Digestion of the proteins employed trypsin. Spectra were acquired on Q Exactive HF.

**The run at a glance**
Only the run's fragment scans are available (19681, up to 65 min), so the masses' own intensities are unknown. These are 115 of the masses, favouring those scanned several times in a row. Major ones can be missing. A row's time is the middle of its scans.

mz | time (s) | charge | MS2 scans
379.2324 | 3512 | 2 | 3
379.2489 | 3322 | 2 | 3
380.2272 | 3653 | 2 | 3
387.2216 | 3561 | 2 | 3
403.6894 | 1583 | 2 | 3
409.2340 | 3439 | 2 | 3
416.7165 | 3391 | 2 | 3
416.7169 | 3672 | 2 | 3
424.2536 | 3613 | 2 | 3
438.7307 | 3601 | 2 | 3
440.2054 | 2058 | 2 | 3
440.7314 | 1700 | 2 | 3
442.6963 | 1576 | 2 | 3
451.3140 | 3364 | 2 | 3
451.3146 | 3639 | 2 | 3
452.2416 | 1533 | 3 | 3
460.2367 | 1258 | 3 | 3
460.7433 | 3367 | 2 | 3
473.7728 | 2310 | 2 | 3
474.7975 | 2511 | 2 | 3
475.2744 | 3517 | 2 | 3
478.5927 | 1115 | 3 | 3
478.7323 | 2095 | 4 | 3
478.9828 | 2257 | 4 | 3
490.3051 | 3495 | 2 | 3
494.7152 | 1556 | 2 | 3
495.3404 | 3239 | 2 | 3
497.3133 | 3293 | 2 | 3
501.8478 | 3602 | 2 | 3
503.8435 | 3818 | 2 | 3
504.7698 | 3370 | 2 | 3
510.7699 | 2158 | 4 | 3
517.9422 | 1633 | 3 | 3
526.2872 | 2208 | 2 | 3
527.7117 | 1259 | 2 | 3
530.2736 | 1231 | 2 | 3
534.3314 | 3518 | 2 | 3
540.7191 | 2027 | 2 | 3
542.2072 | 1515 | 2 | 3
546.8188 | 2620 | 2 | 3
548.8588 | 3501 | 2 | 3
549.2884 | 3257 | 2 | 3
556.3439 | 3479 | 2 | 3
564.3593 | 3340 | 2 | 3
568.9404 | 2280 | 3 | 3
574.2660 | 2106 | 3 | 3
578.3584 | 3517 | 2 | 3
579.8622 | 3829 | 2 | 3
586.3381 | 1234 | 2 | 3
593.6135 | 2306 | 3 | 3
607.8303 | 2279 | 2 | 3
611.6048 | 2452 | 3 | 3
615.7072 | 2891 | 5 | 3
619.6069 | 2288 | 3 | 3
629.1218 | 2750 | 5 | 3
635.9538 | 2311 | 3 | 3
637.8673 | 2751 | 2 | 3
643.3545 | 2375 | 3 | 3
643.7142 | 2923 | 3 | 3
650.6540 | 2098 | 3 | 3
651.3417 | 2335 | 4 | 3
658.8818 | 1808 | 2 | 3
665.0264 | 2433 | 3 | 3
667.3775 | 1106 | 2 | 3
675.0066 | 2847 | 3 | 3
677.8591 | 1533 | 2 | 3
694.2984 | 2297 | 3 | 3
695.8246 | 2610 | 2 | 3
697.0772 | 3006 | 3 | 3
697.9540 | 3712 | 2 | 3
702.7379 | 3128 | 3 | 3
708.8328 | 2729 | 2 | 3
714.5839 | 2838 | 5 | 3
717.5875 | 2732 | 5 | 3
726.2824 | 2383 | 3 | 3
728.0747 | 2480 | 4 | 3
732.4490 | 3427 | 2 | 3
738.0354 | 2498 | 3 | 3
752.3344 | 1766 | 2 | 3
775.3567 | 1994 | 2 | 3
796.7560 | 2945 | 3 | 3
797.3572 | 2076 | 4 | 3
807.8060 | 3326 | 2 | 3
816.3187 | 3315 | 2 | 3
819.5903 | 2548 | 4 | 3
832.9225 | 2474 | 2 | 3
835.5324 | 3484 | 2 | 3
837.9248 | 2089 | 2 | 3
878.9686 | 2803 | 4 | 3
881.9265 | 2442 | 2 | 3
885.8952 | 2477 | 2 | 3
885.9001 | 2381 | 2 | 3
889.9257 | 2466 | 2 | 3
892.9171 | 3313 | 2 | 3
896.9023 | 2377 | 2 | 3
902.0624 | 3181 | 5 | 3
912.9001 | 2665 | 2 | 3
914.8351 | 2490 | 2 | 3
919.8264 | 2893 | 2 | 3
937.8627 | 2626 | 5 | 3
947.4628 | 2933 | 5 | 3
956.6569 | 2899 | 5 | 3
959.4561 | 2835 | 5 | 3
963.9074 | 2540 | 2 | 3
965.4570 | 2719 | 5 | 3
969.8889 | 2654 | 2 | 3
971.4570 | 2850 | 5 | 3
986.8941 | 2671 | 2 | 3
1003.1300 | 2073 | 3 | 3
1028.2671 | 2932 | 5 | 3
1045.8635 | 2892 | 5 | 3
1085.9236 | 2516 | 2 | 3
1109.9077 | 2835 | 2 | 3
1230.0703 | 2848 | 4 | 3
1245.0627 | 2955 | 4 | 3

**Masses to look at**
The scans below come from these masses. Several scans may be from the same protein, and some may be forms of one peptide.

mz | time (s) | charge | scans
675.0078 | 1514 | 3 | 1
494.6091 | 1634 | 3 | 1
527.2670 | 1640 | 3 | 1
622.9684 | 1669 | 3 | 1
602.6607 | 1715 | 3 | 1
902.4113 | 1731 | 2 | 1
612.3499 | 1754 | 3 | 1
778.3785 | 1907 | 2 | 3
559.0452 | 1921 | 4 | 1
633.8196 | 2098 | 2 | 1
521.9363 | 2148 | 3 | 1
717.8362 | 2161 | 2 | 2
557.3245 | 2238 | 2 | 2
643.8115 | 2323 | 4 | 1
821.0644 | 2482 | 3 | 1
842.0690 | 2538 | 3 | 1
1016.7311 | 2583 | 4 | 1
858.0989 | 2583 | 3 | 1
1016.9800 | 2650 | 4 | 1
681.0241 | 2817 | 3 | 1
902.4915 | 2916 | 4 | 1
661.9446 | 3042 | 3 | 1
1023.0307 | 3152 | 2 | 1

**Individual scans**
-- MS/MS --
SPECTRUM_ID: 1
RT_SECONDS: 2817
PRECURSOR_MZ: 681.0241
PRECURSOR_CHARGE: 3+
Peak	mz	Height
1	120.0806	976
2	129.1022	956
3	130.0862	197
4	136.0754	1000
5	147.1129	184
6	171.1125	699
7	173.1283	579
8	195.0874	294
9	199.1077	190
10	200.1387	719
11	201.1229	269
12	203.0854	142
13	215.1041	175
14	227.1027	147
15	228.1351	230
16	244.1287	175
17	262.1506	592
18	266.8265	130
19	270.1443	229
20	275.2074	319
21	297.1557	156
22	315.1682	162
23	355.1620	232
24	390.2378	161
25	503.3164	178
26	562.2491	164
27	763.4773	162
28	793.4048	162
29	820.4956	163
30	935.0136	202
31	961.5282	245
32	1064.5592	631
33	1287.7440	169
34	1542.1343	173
Leading candidate: LGGSLADSYLDEGFLLDKK (0.98)
Ions assigned:
147.1129 → y1
275.2074 → y2
390.2378 → y3
503.3164 → y4
763.4773 → y6
820.4956 → y7
1064.5592 → y9
171.1125 → b2
228.1351 → b3
315.1682 → b4
129.1022 → y1-H2O
130.0862 → y1-NH3
297.1557 → b4-H2O
200.1387 → a3
173.1283 → int. SL-CO
201.1229 → int. SL
244.1287 → int. DK
120.0806 → F immonium
136.0754 → Y immonium

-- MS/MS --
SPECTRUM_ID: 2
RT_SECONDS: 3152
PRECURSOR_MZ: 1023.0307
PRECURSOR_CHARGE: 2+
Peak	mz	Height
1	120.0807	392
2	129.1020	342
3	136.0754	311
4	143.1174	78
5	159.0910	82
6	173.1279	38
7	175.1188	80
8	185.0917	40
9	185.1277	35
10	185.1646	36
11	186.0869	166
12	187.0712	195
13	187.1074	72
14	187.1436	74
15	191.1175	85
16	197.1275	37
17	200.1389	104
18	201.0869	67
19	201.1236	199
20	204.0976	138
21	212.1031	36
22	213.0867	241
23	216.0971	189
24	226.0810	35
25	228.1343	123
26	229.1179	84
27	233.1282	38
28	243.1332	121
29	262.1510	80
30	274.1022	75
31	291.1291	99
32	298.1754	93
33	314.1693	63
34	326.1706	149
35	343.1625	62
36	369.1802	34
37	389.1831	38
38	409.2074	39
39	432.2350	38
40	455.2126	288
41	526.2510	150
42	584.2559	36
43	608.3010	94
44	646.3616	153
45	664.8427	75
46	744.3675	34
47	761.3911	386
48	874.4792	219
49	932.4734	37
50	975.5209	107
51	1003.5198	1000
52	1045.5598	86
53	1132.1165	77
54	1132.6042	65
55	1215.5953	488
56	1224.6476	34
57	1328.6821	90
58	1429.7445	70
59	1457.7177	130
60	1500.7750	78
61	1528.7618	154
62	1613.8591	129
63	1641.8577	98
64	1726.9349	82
Leading candidate: RFQTIDIEPDIEALLSQG (0.99)
Ions assigned:
204.0976 → y2
291.1291 → y3
432.2350 → b3
646.3616 → b5
761.3911 → b6
874.4792 → b7
1003.5198 → b8
1215.5953 → b10
608.3010 → b10²⁺
1328.6821 → b11
664.8427 → b11²⁺
1457.7177 → b12
1528.7618 → b13
1641.8577 → b14
186.0869 → y2-H2O
187.0712 → y2-NH3
274.1022 → y3-NH3
744.3675 → b6-NH3
975.5209 → a8
1500.7750 → a13
1613.8591 → a14
173.1279 → int. LS-CO
185.0917 → int. PD-CO
185.1277 → int. AL
201.0869 → int. EA
201.1236 → int. LS
213.0867 → int. PD
216.0971 → int. SQ
229.1179 → int. ID
243.1332 → int. IE
314.1693 → int. IEA
326.1706 → int. PDI
455.2126 → int. DIEP
526.2510 → int. PDIEA
120.0807 → F immonium

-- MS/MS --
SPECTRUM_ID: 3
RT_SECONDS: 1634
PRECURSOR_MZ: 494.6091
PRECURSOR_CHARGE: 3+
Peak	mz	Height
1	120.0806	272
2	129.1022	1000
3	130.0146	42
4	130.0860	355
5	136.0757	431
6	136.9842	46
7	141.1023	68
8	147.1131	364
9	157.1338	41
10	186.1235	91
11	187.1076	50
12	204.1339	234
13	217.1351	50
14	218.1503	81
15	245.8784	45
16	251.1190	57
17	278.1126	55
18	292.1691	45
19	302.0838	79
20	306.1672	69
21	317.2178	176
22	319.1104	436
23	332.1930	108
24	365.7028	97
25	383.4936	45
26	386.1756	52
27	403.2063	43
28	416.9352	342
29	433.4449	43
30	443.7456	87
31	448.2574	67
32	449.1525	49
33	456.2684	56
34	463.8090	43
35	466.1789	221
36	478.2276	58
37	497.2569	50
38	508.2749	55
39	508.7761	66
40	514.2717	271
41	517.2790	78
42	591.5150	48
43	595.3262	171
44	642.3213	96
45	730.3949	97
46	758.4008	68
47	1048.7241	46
Leading candidate: DRNKPFKFMLGK at M+1 (0.99)
Ions assigned:
147.1131 → y1
204.1339 → y2
317.2178 → y3
448.2574 → y4
595.3262 → y5
386.1756 → b3
514.2717 → b4
306.1672 → b5²⁺
758.4008 → b6
443.7456 → b7²⁺
517.2790 → b8²⁺
129.1022 → y1-H2O
130.0860 → y1-NH3
186.1235 → y2-H2O
187.1076 → y2-NH3
508.2749 → b8-H2O²⁺
508.7761 → b8-NH3²⁺
730.3949 → a6
120.0806 → F immonium

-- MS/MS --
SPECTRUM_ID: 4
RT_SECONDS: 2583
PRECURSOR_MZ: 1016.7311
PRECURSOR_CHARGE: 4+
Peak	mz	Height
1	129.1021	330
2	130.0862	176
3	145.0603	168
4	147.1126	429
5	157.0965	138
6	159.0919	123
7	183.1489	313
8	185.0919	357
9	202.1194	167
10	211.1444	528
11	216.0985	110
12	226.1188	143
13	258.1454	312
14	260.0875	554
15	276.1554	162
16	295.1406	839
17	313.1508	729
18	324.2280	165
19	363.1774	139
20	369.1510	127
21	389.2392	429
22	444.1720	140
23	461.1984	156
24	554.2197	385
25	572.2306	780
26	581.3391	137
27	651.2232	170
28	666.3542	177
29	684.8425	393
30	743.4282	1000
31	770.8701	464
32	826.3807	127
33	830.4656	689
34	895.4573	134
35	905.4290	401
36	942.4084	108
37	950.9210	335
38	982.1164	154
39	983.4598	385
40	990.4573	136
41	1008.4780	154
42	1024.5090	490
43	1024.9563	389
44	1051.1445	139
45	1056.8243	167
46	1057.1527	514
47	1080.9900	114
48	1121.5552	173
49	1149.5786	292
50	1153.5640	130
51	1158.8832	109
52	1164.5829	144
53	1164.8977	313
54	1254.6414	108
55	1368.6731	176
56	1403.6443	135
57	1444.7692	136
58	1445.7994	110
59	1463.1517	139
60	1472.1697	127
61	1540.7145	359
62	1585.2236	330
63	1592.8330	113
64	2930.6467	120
Leading candidate: SGDPSQPLLPQHSSLETQLFCEQGDGGTEGHSPSGILEK at M+1 (0.85); alternatively SGDPSQPLLPQ[Deamidated]HSSLETQLFCEQGDGGTEGHSPSGILEK (0.05)
The extra dalton could be deamidation or an isotope peak.
Ions assigned for the first candidate:
147.1126 → y1
276.1554 → y2
389.2392 → y3
743.4282 → y7
830.4656 → y8
1254.6414 → y12
1368.6731 → y14
684.8425 → y14²⁺
1540.7145 → y16
770.8701 → y16²⁺
950.9210 → y19²⁺
1080.9900 → y21²⁺
1403.6443 → y27²⁺
1472.1697 → y28²⁺
1056.8243 → y30³⁺
145.0603 → b2
260.0875 → b3
444.1720 → b5
572.2306 → b6
895.4573 → b9
129.1021 → y1-H2O
130.0862 → y1-NH3
258.1454 → y2-H2O
826.3807 → y17-NH3²⁺
942.4084 → y19-NH3²⁺
1463.1517 → y28-H2O²⁺
554.2197 → b6-H2O
157.0965 → int. PS-CO
183.1489 → int. PL-CO
185.0919 → int. PS
211.1444 → int. PL
216.0985 → int. SQ
226.1188 → int. QP
295.1406 → int. PSQ-H2O
313.1508 → int. PSQ
324.2280 → int. PLL
363.1774 → int. PQH
1057.1527 → y30³⁺ 13C

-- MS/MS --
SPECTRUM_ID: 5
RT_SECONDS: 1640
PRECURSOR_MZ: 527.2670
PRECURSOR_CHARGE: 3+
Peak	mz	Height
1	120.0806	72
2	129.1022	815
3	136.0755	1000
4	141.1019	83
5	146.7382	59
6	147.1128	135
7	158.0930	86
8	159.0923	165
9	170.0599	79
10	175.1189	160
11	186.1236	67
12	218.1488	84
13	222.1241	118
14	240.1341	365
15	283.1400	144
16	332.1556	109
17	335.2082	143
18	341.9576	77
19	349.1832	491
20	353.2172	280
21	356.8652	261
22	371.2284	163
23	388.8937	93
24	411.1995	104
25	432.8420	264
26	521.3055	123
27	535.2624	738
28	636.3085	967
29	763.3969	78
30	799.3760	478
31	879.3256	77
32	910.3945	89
Leading candidate: EKLPANQYTWSSR (0.98)
Ions assigned:
175.1189 → y1
349.1832 → y3
535.2624 → y4
636.3085 → y5
799.3760 → y6
371.2284 → b3
158.0930 → y1-NH3
332.1556 → y3-NH3
240.1341 → b2-H2O
353.2172 → b3-H2O
521.3055 → b5-H2O
283.1400 → int. PAN
411.1995 → int. PANQ
136.0755 → Y immonium
159.0923 → W immonium

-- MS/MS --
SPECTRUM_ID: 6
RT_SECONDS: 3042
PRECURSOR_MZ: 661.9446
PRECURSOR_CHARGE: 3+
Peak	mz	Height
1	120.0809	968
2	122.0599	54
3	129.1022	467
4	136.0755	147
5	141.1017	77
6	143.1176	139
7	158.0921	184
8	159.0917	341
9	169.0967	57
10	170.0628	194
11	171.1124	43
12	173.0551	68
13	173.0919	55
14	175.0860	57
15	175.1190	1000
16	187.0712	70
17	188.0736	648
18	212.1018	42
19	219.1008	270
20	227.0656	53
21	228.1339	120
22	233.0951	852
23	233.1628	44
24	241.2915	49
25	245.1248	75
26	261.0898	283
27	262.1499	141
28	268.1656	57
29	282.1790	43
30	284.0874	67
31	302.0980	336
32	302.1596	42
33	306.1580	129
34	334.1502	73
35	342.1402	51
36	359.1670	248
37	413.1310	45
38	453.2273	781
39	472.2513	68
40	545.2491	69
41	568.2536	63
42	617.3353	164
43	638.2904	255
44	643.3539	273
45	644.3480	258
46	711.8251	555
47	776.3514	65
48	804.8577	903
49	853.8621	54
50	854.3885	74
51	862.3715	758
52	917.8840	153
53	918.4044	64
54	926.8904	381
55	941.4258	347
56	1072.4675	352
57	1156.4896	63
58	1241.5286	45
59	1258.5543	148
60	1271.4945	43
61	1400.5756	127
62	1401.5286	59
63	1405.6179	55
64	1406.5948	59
Leading candidate: MEDGEFWMSFRDFMR (0.99)
Ions assigned:
175.1190 → y1
306.1580 → y2
453.2273 → y3
568.2536 → y4
545.2491 → y8²⁺
638.2904 → y9²⁺
711.8251 → y10²⁺
776.3514 → y11²⁺
804.8577 → y12²⁺
862.3715 → y13²⁺
926.8904 → y14²⁺
261.0898 → b2
158.0921 → y1-NH3
854.3885 → y6-NH3
941.4258 → y7-NH3
1072.4675 → y8-NH3
1258.5543 → y9-NH3
1405.6179 → y10-NH3
853.8621 → y13-NH3²⁺
917.8840 → y14-H2O²⁺
233.0951 → a2
173.0551 → int. DG
187.0712 → int. GE
284.0874 → int. EDG-H2O
302.0980 → int. EDG
120.0809 → F immonium
159.0917 → W immonium

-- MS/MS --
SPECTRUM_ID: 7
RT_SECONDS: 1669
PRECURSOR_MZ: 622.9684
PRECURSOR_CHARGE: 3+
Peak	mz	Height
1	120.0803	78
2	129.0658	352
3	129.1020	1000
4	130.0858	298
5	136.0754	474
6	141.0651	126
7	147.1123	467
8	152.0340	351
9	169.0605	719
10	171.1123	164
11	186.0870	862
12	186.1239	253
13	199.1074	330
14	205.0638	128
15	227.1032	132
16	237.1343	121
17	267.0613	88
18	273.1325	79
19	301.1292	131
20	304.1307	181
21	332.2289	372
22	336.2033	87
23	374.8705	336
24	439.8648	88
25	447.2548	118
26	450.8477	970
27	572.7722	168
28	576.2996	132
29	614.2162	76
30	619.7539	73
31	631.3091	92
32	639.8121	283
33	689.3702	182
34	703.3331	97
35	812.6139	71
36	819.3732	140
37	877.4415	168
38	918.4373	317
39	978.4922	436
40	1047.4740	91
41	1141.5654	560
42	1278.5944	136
Leading candidate: GQTCVVHYTGMLEDGKK at M+1 (0.99)
Ions assigned:
147.1123 → y1
332.2289 → y3
447.2548 → y4
576.2996 → y5
877.4415 → y8
978.4922 → y9
1141.5654 → y10
639.8121 → y11²⁺
186.0870 → b2
129.1020 → y1-H2O
130.0858 → y1-NH3
169.0605 → b2-NH3
186.1239 → int. GK
205.0638 → int. TC
237.1343 → int. VH
273.1325 → int. HY-CO
301.1292 → int. HY
304.1307 → int. TCV
336.2033 → int. VVH
136.0754 → Y immonium

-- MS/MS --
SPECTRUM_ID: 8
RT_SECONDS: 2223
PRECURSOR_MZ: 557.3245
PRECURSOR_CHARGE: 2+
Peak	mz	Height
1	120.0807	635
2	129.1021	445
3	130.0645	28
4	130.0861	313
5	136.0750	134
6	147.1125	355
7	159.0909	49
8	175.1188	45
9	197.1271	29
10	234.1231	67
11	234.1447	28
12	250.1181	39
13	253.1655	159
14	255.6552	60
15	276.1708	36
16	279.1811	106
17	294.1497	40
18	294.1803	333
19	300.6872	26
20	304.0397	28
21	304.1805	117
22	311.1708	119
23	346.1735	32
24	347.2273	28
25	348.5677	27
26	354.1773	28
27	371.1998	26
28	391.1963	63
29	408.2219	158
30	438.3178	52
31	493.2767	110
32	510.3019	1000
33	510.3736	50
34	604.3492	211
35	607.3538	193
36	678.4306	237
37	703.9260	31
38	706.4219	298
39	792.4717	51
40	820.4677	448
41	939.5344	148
Leading candidate: KFTRAYSLK (0.50)
Ions assigned:
147.1125 → y1
347.2273 → y3
493.2767 → y8²⁺
276.1708 → b2
604.3492 → b5
129.1021 → y1-H2O
130.0861 → y1-NH3
820.4677 → y7-H2O
120.0807 → F immonium
136.0750 → Y immonium

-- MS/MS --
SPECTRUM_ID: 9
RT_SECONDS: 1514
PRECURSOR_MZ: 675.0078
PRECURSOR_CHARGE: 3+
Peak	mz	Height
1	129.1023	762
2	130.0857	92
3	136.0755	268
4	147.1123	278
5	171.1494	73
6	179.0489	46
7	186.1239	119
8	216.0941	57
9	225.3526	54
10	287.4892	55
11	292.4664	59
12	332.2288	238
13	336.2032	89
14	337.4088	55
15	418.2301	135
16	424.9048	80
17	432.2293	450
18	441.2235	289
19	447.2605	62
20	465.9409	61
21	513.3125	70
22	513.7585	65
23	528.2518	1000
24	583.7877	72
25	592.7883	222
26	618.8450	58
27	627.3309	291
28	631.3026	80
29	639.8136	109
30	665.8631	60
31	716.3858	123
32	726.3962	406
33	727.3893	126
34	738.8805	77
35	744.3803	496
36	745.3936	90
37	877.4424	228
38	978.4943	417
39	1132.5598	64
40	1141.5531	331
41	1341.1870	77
Leading candidate: RGQTCVVHYTGMLEDGKK at M+1 (0.90)
Ions assigned:
147.1123 → y1
332.2288 → y3
447.2605 → y4
877.4424 → y8
978.4943 → y9
1141.5531 → y10
639.8136 → y11²⁺
738.8805 → y13²⁺
744.3803 → b7
441.2235 → b8²⁺
129.1023 → y1-H2O
130.0857 → y1-NH3
631.3026 → y11-NH3²⁺
592.7883 → b11-H2O²⁺
716.3858 → a7
186.1239 → int. GK
336.2032 → int. VVH
136.0755 → Y immonium

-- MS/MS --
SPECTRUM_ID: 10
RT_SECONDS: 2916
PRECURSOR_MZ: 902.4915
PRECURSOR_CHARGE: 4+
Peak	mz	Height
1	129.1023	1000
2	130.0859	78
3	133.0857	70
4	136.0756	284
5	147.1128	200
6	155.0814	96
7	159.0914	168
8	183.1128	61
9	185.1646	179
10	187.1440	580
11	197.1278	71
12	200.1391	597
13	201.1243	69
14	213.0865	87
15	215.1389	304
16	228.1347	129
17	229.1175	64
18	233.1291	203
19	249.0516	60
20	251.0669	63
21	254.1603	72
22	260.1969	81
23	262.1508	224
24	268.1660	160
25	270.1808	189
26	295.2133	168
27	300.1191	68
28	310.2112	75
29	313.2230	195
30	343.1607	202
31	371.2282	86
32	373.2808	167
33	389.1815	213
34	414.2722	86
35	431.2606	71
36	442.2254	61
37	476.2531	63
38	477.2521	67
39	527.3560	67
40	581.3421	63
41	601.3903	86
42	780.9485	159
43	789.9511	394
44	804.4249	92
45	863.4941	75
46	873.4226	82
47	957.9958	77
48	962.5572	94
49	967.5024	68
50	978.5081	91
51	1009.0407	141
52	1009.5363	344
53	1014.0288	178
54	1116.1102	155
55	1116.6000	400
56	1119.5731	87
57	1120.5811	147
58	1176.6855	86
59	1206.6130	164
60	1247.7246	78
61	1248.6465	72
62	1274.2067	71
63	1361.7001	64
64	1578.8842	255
Leading candidate: AKLTISPDYAYGATGHPGIIPPHATLVFDVELLK at M+2 (0.90)
Ions assigned:
147.1128 → y1
260.1969 → y2
373.2808 → y3
187.1440 → y3²⁺
601.3903 → y5
863.4941 → y7
962.5572 → y8
1176.6855 → y10
1247.7246 → y11
1578.8842 → y14
789.9511 → y14²⁺
200.1391 → b2
313.2230 → b3
414.2722 → b4
527.3560 → b5
1014.0288 → b20²⁺
129.1023 → y1-H2O
130.0859 → y1-NH3
780.9485 → y14-H2O²⁺
183.1128 → b2-NH3
295.2133 → b3-H2O
1206.6130 → b11-NH3
155.0814 → int. PG
197.1278 → int. LT-H2O
201.1243 → int. IS
213.0865 → int. PD
215.1389 → int. LT
229.1175 → int. VE
268.1660 → int. PGI
300.1191 → int. SPD
136.0756 → Y immonium

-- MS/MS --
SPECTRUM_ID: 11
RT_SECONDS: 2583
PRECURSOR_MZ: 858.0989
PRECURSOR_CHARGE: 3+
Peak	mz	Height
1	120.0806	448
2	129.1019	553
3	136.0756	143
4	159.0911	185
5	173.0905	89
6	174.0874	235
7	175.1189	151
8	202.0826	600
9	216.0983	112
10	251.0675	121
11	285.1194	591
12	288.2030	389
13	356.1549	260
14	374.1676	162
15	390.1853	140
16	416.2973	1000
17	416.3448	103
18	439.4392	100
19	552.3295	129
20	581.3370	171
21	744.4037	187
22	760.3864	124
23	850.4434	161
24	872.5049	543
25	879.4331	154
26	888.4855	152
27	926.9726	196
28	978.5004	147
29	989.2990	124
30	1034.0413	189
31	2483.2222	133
Leading candidate: GSTAGGCRNYPATFWVNPQFKIR at M+2 (0.55)
Ions assigned:
175.1189 → y1
288.2030 → y2
416.2973 → y3
374.1676 → b5
356.1549 → b5-H2O
120.0806 → F immonium
136.0756 → Y immonium
159.0911 → W immonium

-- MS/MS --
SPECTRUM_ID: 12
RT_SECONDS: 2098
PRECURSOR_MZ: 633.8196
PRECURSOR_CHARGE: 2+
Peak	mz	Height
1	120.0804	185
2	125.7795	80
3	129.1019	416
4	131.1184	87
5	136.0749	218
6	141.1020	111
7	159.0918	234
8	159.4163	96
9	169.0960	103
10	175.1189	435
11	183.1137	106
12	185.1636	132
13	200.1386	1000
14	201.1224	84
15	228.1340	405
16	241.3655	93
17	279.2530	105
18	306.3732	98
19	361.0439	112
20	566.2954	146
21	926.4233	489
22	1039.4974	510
Leading candidate: NILSSADYVER (0.85)
Ions assigned:
175.1189 → y1
566.2954 → y4
926.4233 → y8
1039.4974 → y9
228.1340 → b2
200.1386 → a2
183.1137 → int. LS-H2O
201.1224 → int. LS
136.0749 → Y immonium

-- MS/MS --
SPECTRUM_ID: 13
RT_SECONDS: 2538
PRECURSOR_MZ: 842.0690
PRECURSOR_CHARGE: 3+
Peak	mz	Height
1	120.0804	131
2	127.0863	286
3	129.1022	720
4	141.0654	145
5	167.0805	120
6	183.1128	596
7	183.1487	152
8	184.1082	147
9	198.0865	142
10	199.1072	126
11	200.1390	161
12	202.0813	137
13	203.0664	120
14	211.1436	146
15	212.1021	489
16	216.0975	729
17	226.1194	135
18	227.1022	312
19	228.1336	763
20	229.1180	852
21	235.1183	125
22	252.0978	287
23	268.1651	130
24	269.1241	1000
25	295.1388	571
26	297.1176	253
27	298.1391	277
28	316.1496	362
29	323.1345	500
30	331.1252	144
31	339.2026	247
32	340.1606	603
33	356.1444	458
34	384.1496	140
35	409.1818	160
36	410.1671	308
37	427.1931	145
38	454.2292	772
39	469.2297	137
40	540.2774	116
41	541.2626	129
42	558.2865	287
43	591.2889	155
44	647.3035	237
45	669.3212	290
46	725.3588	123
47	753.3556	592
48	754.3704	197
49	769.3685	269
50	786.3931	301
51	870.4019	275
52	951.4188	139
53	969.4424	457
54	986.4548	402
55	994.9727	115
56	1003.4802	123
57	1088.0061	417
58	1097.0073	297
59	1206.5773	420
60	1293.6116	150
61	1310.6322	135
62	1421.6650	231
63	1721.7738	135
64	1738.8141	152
Leading candidate: [Delta:H(2)C(2)]-QGGASQSDKTPEELFHPLGADSQV (0.40)
Ions assigned:
786.3931 → y8
212.1021 → b2
269.1241 → b3
340.1606 → b4
427.1931 → b5
986.4548 → b10
1738.8141 → b16
1003.4802 → b19²⁺
228.1336 → y2-H2O
229.1180 → y2-NH3
316.1496 → y3-NH3
769.3685 → y8-NH3
252.0978 → b3-NH3
323.1345 → b4-NH3
409.1818 → b5-H2O
410.1671 → b5-NH3
1721.7738 → b16-NH3
994.9727 → b19-NH3²⁺
1088.0061 → b21-NH3²⁺
127.0863 → a1
184.1082 → a2
198.0865 → int. GAS-H2O
216.0975 → int. GAS
268.1651 → int. PLG
331.1252 → int. QSD
339.2026 → int. PLGA
356.1444 → int. PEE
454.2292 → int. PLGAD
469.2297 → int. PEEL
541.2626 → int. PLGADS
753.3556 → int. PEELFH
120.0804 → F immonium

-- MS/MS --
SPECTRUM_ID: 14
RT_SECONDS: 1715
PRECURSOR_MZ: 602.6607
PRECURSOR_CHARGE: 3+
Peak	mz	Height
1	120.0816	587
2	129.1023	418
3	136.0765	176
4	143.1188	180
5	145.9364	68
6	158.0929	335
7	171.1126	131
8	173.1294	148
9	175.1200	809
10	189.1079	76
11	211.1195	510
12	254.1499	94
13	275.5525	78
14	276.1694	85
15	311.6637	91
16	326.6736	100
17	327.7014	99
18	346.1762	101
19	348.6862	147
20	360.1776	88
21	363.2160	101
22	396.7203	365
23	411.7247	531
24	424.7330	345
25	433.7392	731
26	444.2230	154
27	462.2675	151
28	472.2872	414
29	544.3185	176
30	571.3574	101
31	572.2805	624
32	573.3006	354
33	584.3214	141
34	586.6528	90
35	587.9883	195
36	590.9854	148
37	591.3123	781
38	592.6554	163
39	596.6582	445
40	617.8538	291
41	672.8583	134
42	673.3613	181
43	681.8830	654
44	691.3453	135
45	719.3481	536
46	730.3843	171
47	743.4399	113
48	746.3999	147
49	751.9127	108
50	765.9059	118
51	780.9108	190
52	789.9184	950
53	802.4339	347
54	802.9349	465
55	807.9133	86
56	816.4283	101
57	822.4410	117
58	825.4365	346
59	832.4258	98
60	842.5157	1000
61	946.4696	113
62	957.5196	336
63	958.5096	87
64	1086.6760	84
Leading candidate: ARSEQFINLREVSTR (0.99)
Ions assigned:
175.1200 → y1
276.1694 → y2
462.2675 → y4
591.3123 → y5
544.3185 → y9²⁺
617.8538 → y10²⁺
681.8830 → y11²⁺
746.3999 → y12²⁺
789.9184 → y13²⁺
158.0929 → b3²⁺
444.2230 → b4
572.2805 → b5
719.3481 → b6
360.1776 → b6²⁺
832.4258 → b7
946.4696 → b8
672.8583 → b11²⁺
765.9059 → b13²⁺
816.4283 → b14²⁺
346.1762 → y3-NH3
573.3006 → y5-H2O
730.3843 → y6-NH3
957.5196 → y8-NH3
673.3613 → y11-NH3²⁺
780.9108 → y13-H2O²⁺
211.1195 → b2-NH3
807.9133 → b14-NH3²⁺
596.6582 → precursor-H2O³⁺
120.0816 → F immonium

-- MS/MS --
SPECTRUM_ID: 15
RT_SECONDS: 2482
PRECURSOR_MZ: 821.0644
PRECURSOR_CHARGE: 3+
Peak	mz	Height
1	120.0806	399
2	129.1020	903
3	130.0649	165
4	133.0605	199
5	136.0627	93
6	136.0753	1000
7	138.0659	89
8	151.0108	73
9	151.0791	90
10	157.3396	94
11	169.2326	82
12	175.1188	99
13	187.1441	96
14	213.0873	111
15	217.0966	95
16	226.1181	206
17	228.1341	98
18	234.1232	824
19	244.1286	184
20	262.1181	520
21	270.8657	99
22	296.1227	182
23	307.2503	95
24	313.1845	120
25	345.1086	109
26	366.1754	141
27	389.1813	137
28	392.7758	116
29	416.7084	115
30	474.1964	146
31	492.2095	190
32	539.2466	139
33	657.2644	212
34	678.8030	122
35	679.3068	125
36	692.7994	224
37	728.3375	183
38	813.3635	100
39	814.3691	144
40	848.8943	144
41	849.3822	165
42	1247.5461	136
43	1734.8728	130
Leading candidate: NFTEVHPDYGSHIQALLDKYN (0.99)
Ions assigned:
133.0605 → y1
296.1227 → y2
539.2466 → y4
262.1181 → b2
492.2095 → b4
728.3375 → b6
1247.5461 → b11
692.7994 → b12²⁺
813.3635 → b14²⁺
848.8943 → b15²⁺
474.1964 → b4-H2O
234.1232 → a2
213.0873 → int. PD
244.1286 → int. DK
313.1845 → int. IQA
366.1754 → int. EVH
657.2644 → int. PDYGSH
120.0806 → F immonium
136.0753 → Y immonium

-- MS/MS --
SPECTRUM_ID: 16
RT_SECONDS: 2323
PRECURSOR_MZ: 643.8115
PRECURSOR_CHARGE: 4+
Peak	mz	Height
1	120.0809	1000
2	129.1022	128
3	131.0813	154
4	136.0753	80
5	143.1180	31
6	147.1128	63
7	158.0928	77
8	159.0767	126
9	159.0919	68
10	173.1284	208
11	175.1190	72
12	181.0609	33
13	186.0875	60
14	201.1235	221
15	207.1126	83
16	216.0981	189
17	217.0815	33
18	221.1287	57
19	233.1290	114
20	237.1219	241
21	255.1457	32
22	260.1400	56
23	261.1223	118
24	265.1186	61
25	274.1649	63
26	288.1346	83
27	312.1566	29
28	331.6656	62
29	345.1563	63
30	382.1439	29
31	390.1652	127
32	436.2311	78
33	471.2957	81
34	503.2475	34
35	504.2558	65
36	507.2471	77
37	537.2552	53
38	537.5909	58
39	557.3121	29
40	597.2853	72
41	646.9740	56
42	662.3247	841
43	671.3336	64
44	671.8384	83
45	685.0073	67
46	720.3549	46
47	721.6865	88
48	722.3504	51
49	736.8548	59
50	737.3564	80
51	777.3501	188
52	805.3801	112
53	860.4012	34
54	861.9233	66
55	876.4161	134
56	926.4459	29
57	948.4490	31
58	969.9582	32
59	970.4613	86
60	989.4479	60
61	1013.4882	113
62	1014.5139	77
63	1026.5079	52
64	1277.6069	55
Leading candidate: GTFSQLSELHCDKLHVDPENFR (0.99)
Ions assigned:
175.1190 → y1
436.2311 → y3
662.3247 → y5
331.6656 → y5²⁺
777.3501 → y6
876.4161 → y7
1013.4882 → y8
507.2471 → y8²⁺
736.8548 → y12²⁺
805.3801 → y13²⁺
537.2552 → y13³⁺
861.9233 → y14²⁺
926.4459 → y15²⁺
969.9582 → y16²⁺
646.9740 → y16³⁺
1026.5079 → y17²⁺
159.0767 → b2
158.0928 → y1-NH3
288.1346 → b3-H2O
131.0813 → a2
173.1284 → int. LS-CO
201.1235 → int. LS
216.0981 → int. SQ
217.0815 → int. SE
312.1566 → int. VDP
120.0809 → F immonium
537.5909 → y13³⁺ 13C
737.3564 → y12²⁺ 13C

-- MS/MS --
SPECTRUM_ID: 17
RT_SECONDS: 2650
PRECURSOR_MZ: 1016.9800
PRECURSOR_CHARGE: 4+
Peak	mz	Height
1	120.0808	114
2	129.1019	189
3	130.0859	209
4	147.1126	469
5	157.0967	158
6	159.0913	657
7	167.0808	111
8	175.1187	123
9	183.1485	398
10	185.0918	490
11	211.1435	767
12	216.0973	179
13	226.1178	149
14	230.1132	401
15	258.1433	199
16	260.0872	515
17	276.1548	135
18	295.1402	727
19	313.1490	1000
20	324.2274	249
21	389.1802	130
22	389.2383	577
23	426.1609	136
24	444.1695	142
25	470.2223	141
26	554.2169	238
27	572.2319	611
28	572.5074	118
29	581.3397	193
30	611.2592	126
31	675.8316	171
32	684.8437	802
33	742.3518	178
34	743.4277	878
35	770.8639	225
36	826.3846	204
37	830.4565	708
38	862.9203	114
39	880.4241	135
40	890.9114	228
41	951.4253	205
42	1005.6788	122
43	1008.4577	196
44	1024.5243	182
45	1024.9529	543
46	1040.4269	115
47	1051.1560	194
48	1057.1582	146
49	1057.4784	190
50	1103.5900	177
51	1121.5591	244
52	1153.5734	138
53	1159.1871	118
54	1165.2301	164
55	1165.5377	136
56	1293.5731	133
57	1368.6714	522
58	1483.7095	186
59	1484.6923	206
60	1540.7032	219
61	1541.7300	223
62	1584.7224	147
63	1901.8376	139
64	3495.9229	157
Leading candidate: SGDPSQPLLPQHSSLETQLFCEQGDGGTEGHSPSGILEK at M+2 (0.60); alternatively SGDPSQPLLPQHSSLETQLFCEQ[Deamidated]GDGGTEGHSPSGILEK at M+1 (0.25)
The extra dalton could be deamidation or an isotope peak.
Ions assigned for the first candidate:
147.1126 → y1
276.1548 → y2
389.2383 → y3
743.4277 → y7
830.4565 → y8
1024.5243 → y10
1153.5734 → y11
1368.6714 → y14
684.8437 → y14²⁺
1483.7095 → y15
742.3518 → y15²⁺
1540.7032 → y16
770.8639 → y16²⁺
1584.7224 → y30²⁺
260.0872 → b3
444.1695 → b5
572.2319 → b6
129.1019 → y1-H2O
130.0859 → y1-NH3
258.1433 → y2-H2O
675.8316 → y14-H2O²⁺
826.3846 → y17-NH3²⁺
890.9114 → y18-NH3²⁺
426.1609 → b5-H2O
554.2169 → b6-H2O
157.0967 → int. PS-CO
167.0808 → int. PS-H2O
183.1485 → int. PL-CO
185.0918 → int. PS
211.1435 → int. PL
216.0973 → int. SQ
226.1178 → int. QP
230.1132 → int. TQ
295.1402 → int. PSQ-H2O
313.1490 → int. PSQ
324.2274 → int. PLL
120.0808 → F immonium

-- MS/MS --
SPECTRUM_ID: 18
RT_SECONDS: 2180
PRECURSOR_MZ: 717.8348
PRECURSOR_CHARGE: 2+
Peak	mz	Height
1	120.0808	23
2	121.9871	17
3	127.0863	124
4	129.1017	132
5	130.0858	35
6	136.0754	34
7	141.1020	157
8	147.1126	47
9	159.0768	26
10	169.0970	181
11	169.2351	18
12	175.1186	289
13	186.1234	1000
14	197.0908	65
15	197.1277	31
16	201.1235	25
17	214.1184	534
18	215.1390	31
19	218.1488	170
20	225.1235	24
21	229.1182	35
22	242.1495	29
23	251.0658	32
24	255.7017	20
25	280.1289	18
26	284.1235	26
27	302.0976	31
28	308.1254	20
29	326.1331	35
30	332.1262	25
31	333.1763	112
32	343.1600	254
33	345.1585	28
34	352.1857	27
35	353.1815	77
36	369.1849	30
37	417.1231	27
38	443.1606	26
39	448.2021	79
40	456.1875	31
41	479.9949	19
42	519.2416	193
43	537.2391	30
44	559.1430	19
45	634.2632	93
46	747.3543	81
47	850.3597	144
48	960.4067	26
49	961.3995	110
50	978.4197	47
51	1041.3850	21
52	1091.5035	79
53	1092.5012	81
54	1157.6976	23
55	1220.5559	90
Leading candidate: NVELQCLDADDAK at M+1 (0.99)
Ions assigned:
147.1126 → y1
218.1488 → y2
333.1763 → y3
448.2021 → y4
519.2416 → y5
634.2632 → y6
747.3543 → y7
850.3597 → y8
978.4197 → y9
1091.5035 → y10
1220.5559 → y11
214.1184 → b2
343.1600 → b3
129.1017 → y1-H2O
130.0858 → y1-NH3
201.1235 → y2-NH3
960.4067 → y9-H2O
961.3995 → y9-NH3
197.0908 → b2-NH3
326.1331 → b3-NH3
186.1234 → a2
229.1182 → int. VE
242.1495 → int. LQ
302.0976 → int. DAD
332.1262 → int. CLD
345.1585 → int. LQC
417.1231 → int. DADD
1092.5012 → y10 13C

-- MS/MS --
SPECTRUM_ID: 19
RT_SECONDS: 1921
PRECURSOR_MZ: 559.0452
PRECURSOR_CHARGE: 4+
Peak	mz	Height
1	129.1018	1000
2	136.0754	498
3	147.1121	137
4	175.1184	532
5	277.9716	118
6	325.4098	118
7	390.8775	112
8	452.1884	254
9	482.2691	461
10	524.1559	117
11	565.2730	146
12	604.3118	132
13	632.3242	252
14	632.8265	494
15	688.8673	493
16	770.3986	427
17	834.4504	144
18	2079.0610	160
Leading candidate: HENAIKYLGQDYEQLRVR at M+1 (0.90)
Ions assigned:
175.1184 → y1
482.2691 → y7²⁺
632.3242 → y10²⁺
688.8673 → y11²⁺
770.3986 → y12²⁺
834.4504 → y13²⁺
452.1884 → b4
565.2730 → b5
136.0754 → Y immonium
632.8265 → y10²⁺ 13C

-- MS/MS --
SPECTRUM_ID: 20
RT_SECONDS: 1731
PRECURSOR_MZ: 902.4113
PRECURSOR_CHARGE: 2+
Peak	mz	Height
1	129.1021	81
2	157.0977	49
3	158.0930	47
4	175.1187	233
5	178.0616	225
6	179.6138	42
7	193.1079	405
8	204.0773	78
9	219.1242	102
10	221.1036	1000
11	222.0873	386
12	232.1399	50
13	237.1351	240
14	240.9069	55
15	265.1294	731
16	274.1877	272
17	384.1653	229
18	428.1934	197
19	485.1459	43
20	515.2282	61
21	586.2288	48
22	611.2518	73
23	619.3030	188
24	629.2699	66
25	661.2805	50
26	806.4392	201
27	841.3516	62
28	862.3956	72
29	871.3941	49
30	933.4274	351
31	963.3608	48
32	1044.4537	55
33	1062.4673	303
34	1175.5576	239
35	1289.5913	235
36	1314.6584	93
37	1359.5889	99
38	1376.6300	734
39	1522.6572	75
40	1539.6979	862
Leading candidate: [Delta:H(2)C(2)]-THYSNIEANESEEVR (0.85)
Ions assigned:
175.1187 → y1
274.1877 → y2
619.3030 → y5
862.3956 → y7
933.4274 → y8
1062.4673 → y9
1175.5576 → y10
1289.5913 → y11
1376.6300 → y12
1539.6979 → y13
265.1294 → b2
428.1934 → b3
515.2282 → b4
629.2699 → b5
871.3941 → b7
158.0930 → y1-NH3
1044.4537 → y9-H2O
1359.5889 → y12-NH3
1522.6572 → y13-NH3
611.2518 → b5-H2O
237.1351 → a2

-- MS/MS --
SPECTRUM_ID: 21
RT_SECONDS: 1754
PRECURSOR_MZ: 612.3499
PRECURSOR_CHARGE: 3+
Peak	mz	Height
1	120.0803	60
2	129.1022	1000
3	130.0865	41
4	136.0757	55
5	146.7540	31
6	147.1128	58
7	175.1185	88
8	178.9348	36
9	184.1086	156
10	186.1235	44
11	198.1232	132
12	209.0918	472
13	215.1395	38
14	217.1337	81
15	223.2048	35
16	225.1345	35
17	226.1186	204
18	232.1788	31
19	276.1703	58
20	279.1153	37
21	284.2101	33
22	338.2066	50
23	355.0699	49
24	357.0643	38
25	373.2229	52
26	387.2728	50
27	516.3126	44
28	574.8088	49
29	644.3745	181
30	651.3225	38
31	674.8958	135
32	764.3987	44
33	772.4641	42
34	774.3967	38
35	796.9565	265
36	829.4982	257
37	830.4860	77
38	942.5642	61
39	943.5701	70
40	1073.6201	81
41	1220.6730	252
Leading candidate: NKPFKFMLGKQEVIR (0.98)
Ions assigned:
175.1185 → y1
387.2728 → y3
516.3126 → y4
644.3745 → y5
772.4641 → y6
829.4982 → y7
942.5642 → y8
1073.6201 → y9
1220.6730 → y10
674.8958 → y11²⁺
796.9565 → y13²⁺
225.1345 → b2-H2O
226.1186 → b2-NH3
373.2229 → int. KPF
120.0803 → F immonium
943.5701 → y8 13C

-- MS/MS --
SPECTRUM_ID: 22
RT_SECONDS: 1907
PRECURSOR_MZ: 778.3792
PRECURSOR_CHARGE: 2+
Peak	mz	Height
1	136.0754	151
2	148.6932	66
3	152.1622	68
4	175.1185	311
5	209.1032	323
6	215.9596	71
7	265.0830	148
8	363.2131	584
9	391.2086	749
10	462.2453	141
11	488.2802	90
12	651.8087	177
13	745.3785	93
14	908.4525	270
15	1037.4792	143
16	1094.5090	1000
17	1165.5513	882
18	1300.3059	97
Leading candidate: KWN[Deamidated]TTLYEGTWR (0.40)
Ions assigned:
175.1185 → y1
462.2453 → y3
745.3785 → b6
908.4525 → b7
1037.4792 → b8
1094.5090 → b9
136.0754 → Y immonium

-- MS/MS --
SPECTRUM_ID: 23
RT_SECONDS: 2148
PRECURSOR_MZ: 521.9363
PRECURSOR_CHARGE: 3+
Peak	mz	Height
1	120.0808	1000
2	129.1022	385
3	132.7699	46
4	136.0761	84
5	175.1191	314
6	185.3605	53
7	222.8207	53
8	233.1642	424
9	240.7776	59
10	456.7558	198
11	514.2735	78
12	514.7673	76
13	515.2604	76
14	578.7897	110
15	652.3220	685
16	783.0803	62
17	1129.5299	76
Leading candidate: FIFEDQIRPQDR (0.95)
Ions assigned:
175.1191 → y1
515.2604 → y4
456.7558 → y7²⁺
514.2735 → y8²⁺
578.7897 → y9²⁺
652.3220 → y10²⁺
233.1642 → a2
120.0808 → F immonium

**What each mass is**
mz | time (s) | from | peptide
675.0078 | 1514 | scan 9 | RGQTCVVHYTGMLEDGKK at M+1
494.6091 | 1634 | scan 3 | DRNKPFKFMLGK at M+1
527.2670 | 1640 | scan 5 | EKLPANQYTWSSR
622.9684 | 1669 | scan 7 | GQTCVVHYTGMLEDGKK at M+1
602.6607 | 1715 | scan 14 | ARSEQFINLREVSTR
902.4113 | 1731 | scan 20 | [Delta:H(2)C(2)]-THYSNIEANESEEVR
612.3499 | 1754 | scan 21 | NKPFKFMLGKQEVIR
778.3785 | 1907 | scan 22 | KWN[Deamidated]TTLYEGTWR (only a guess)
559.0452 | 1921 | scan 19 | HENAIKYLGQDYEQLRVR at M+1
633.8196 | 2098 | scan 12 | NILSSADYVER
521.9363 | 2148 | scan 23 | FIFEDQIRPQDR
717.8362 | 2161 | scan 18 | NVELQCLDADDAK at M+1
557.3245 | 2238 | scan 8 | KFTRAYSLK (uncertain)
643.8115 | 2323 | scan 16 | GTFSQLSELHCDKLHVDPENFR
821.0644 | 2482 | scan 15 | NFTEVHPDYGSHIQALLDKYN
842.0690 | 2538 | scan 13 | [Delta:H(2)C(2)]-QGGASQSDKTPEELFHPLGADSQV (only a guess)
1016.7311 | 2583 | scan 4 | SGDPSQPLLPQHSSLETQLFCEQGDGGTEGHSPSGILEK at M+1
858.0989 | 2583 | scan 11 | GSTAGGCRNYPATFWVNPQFKIR at M+2 (uncertain)
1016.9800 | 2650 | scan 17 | SGDPSQPLLPQHSSLETQLFCEQGDGGTEGHSPSGILEK at M+2 (uncertain)
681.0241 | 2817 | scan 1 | LGGSLADSYLDEGFLLDKK
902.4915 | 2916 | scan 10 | AKLTISPDYAYGATGHPGIIPPHATLVFDVELLK at M+2
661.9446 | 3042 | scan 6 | MEDGEFWMSFRDFMR
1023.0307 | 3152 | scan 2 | RFQTIDIEPDIEALLSQG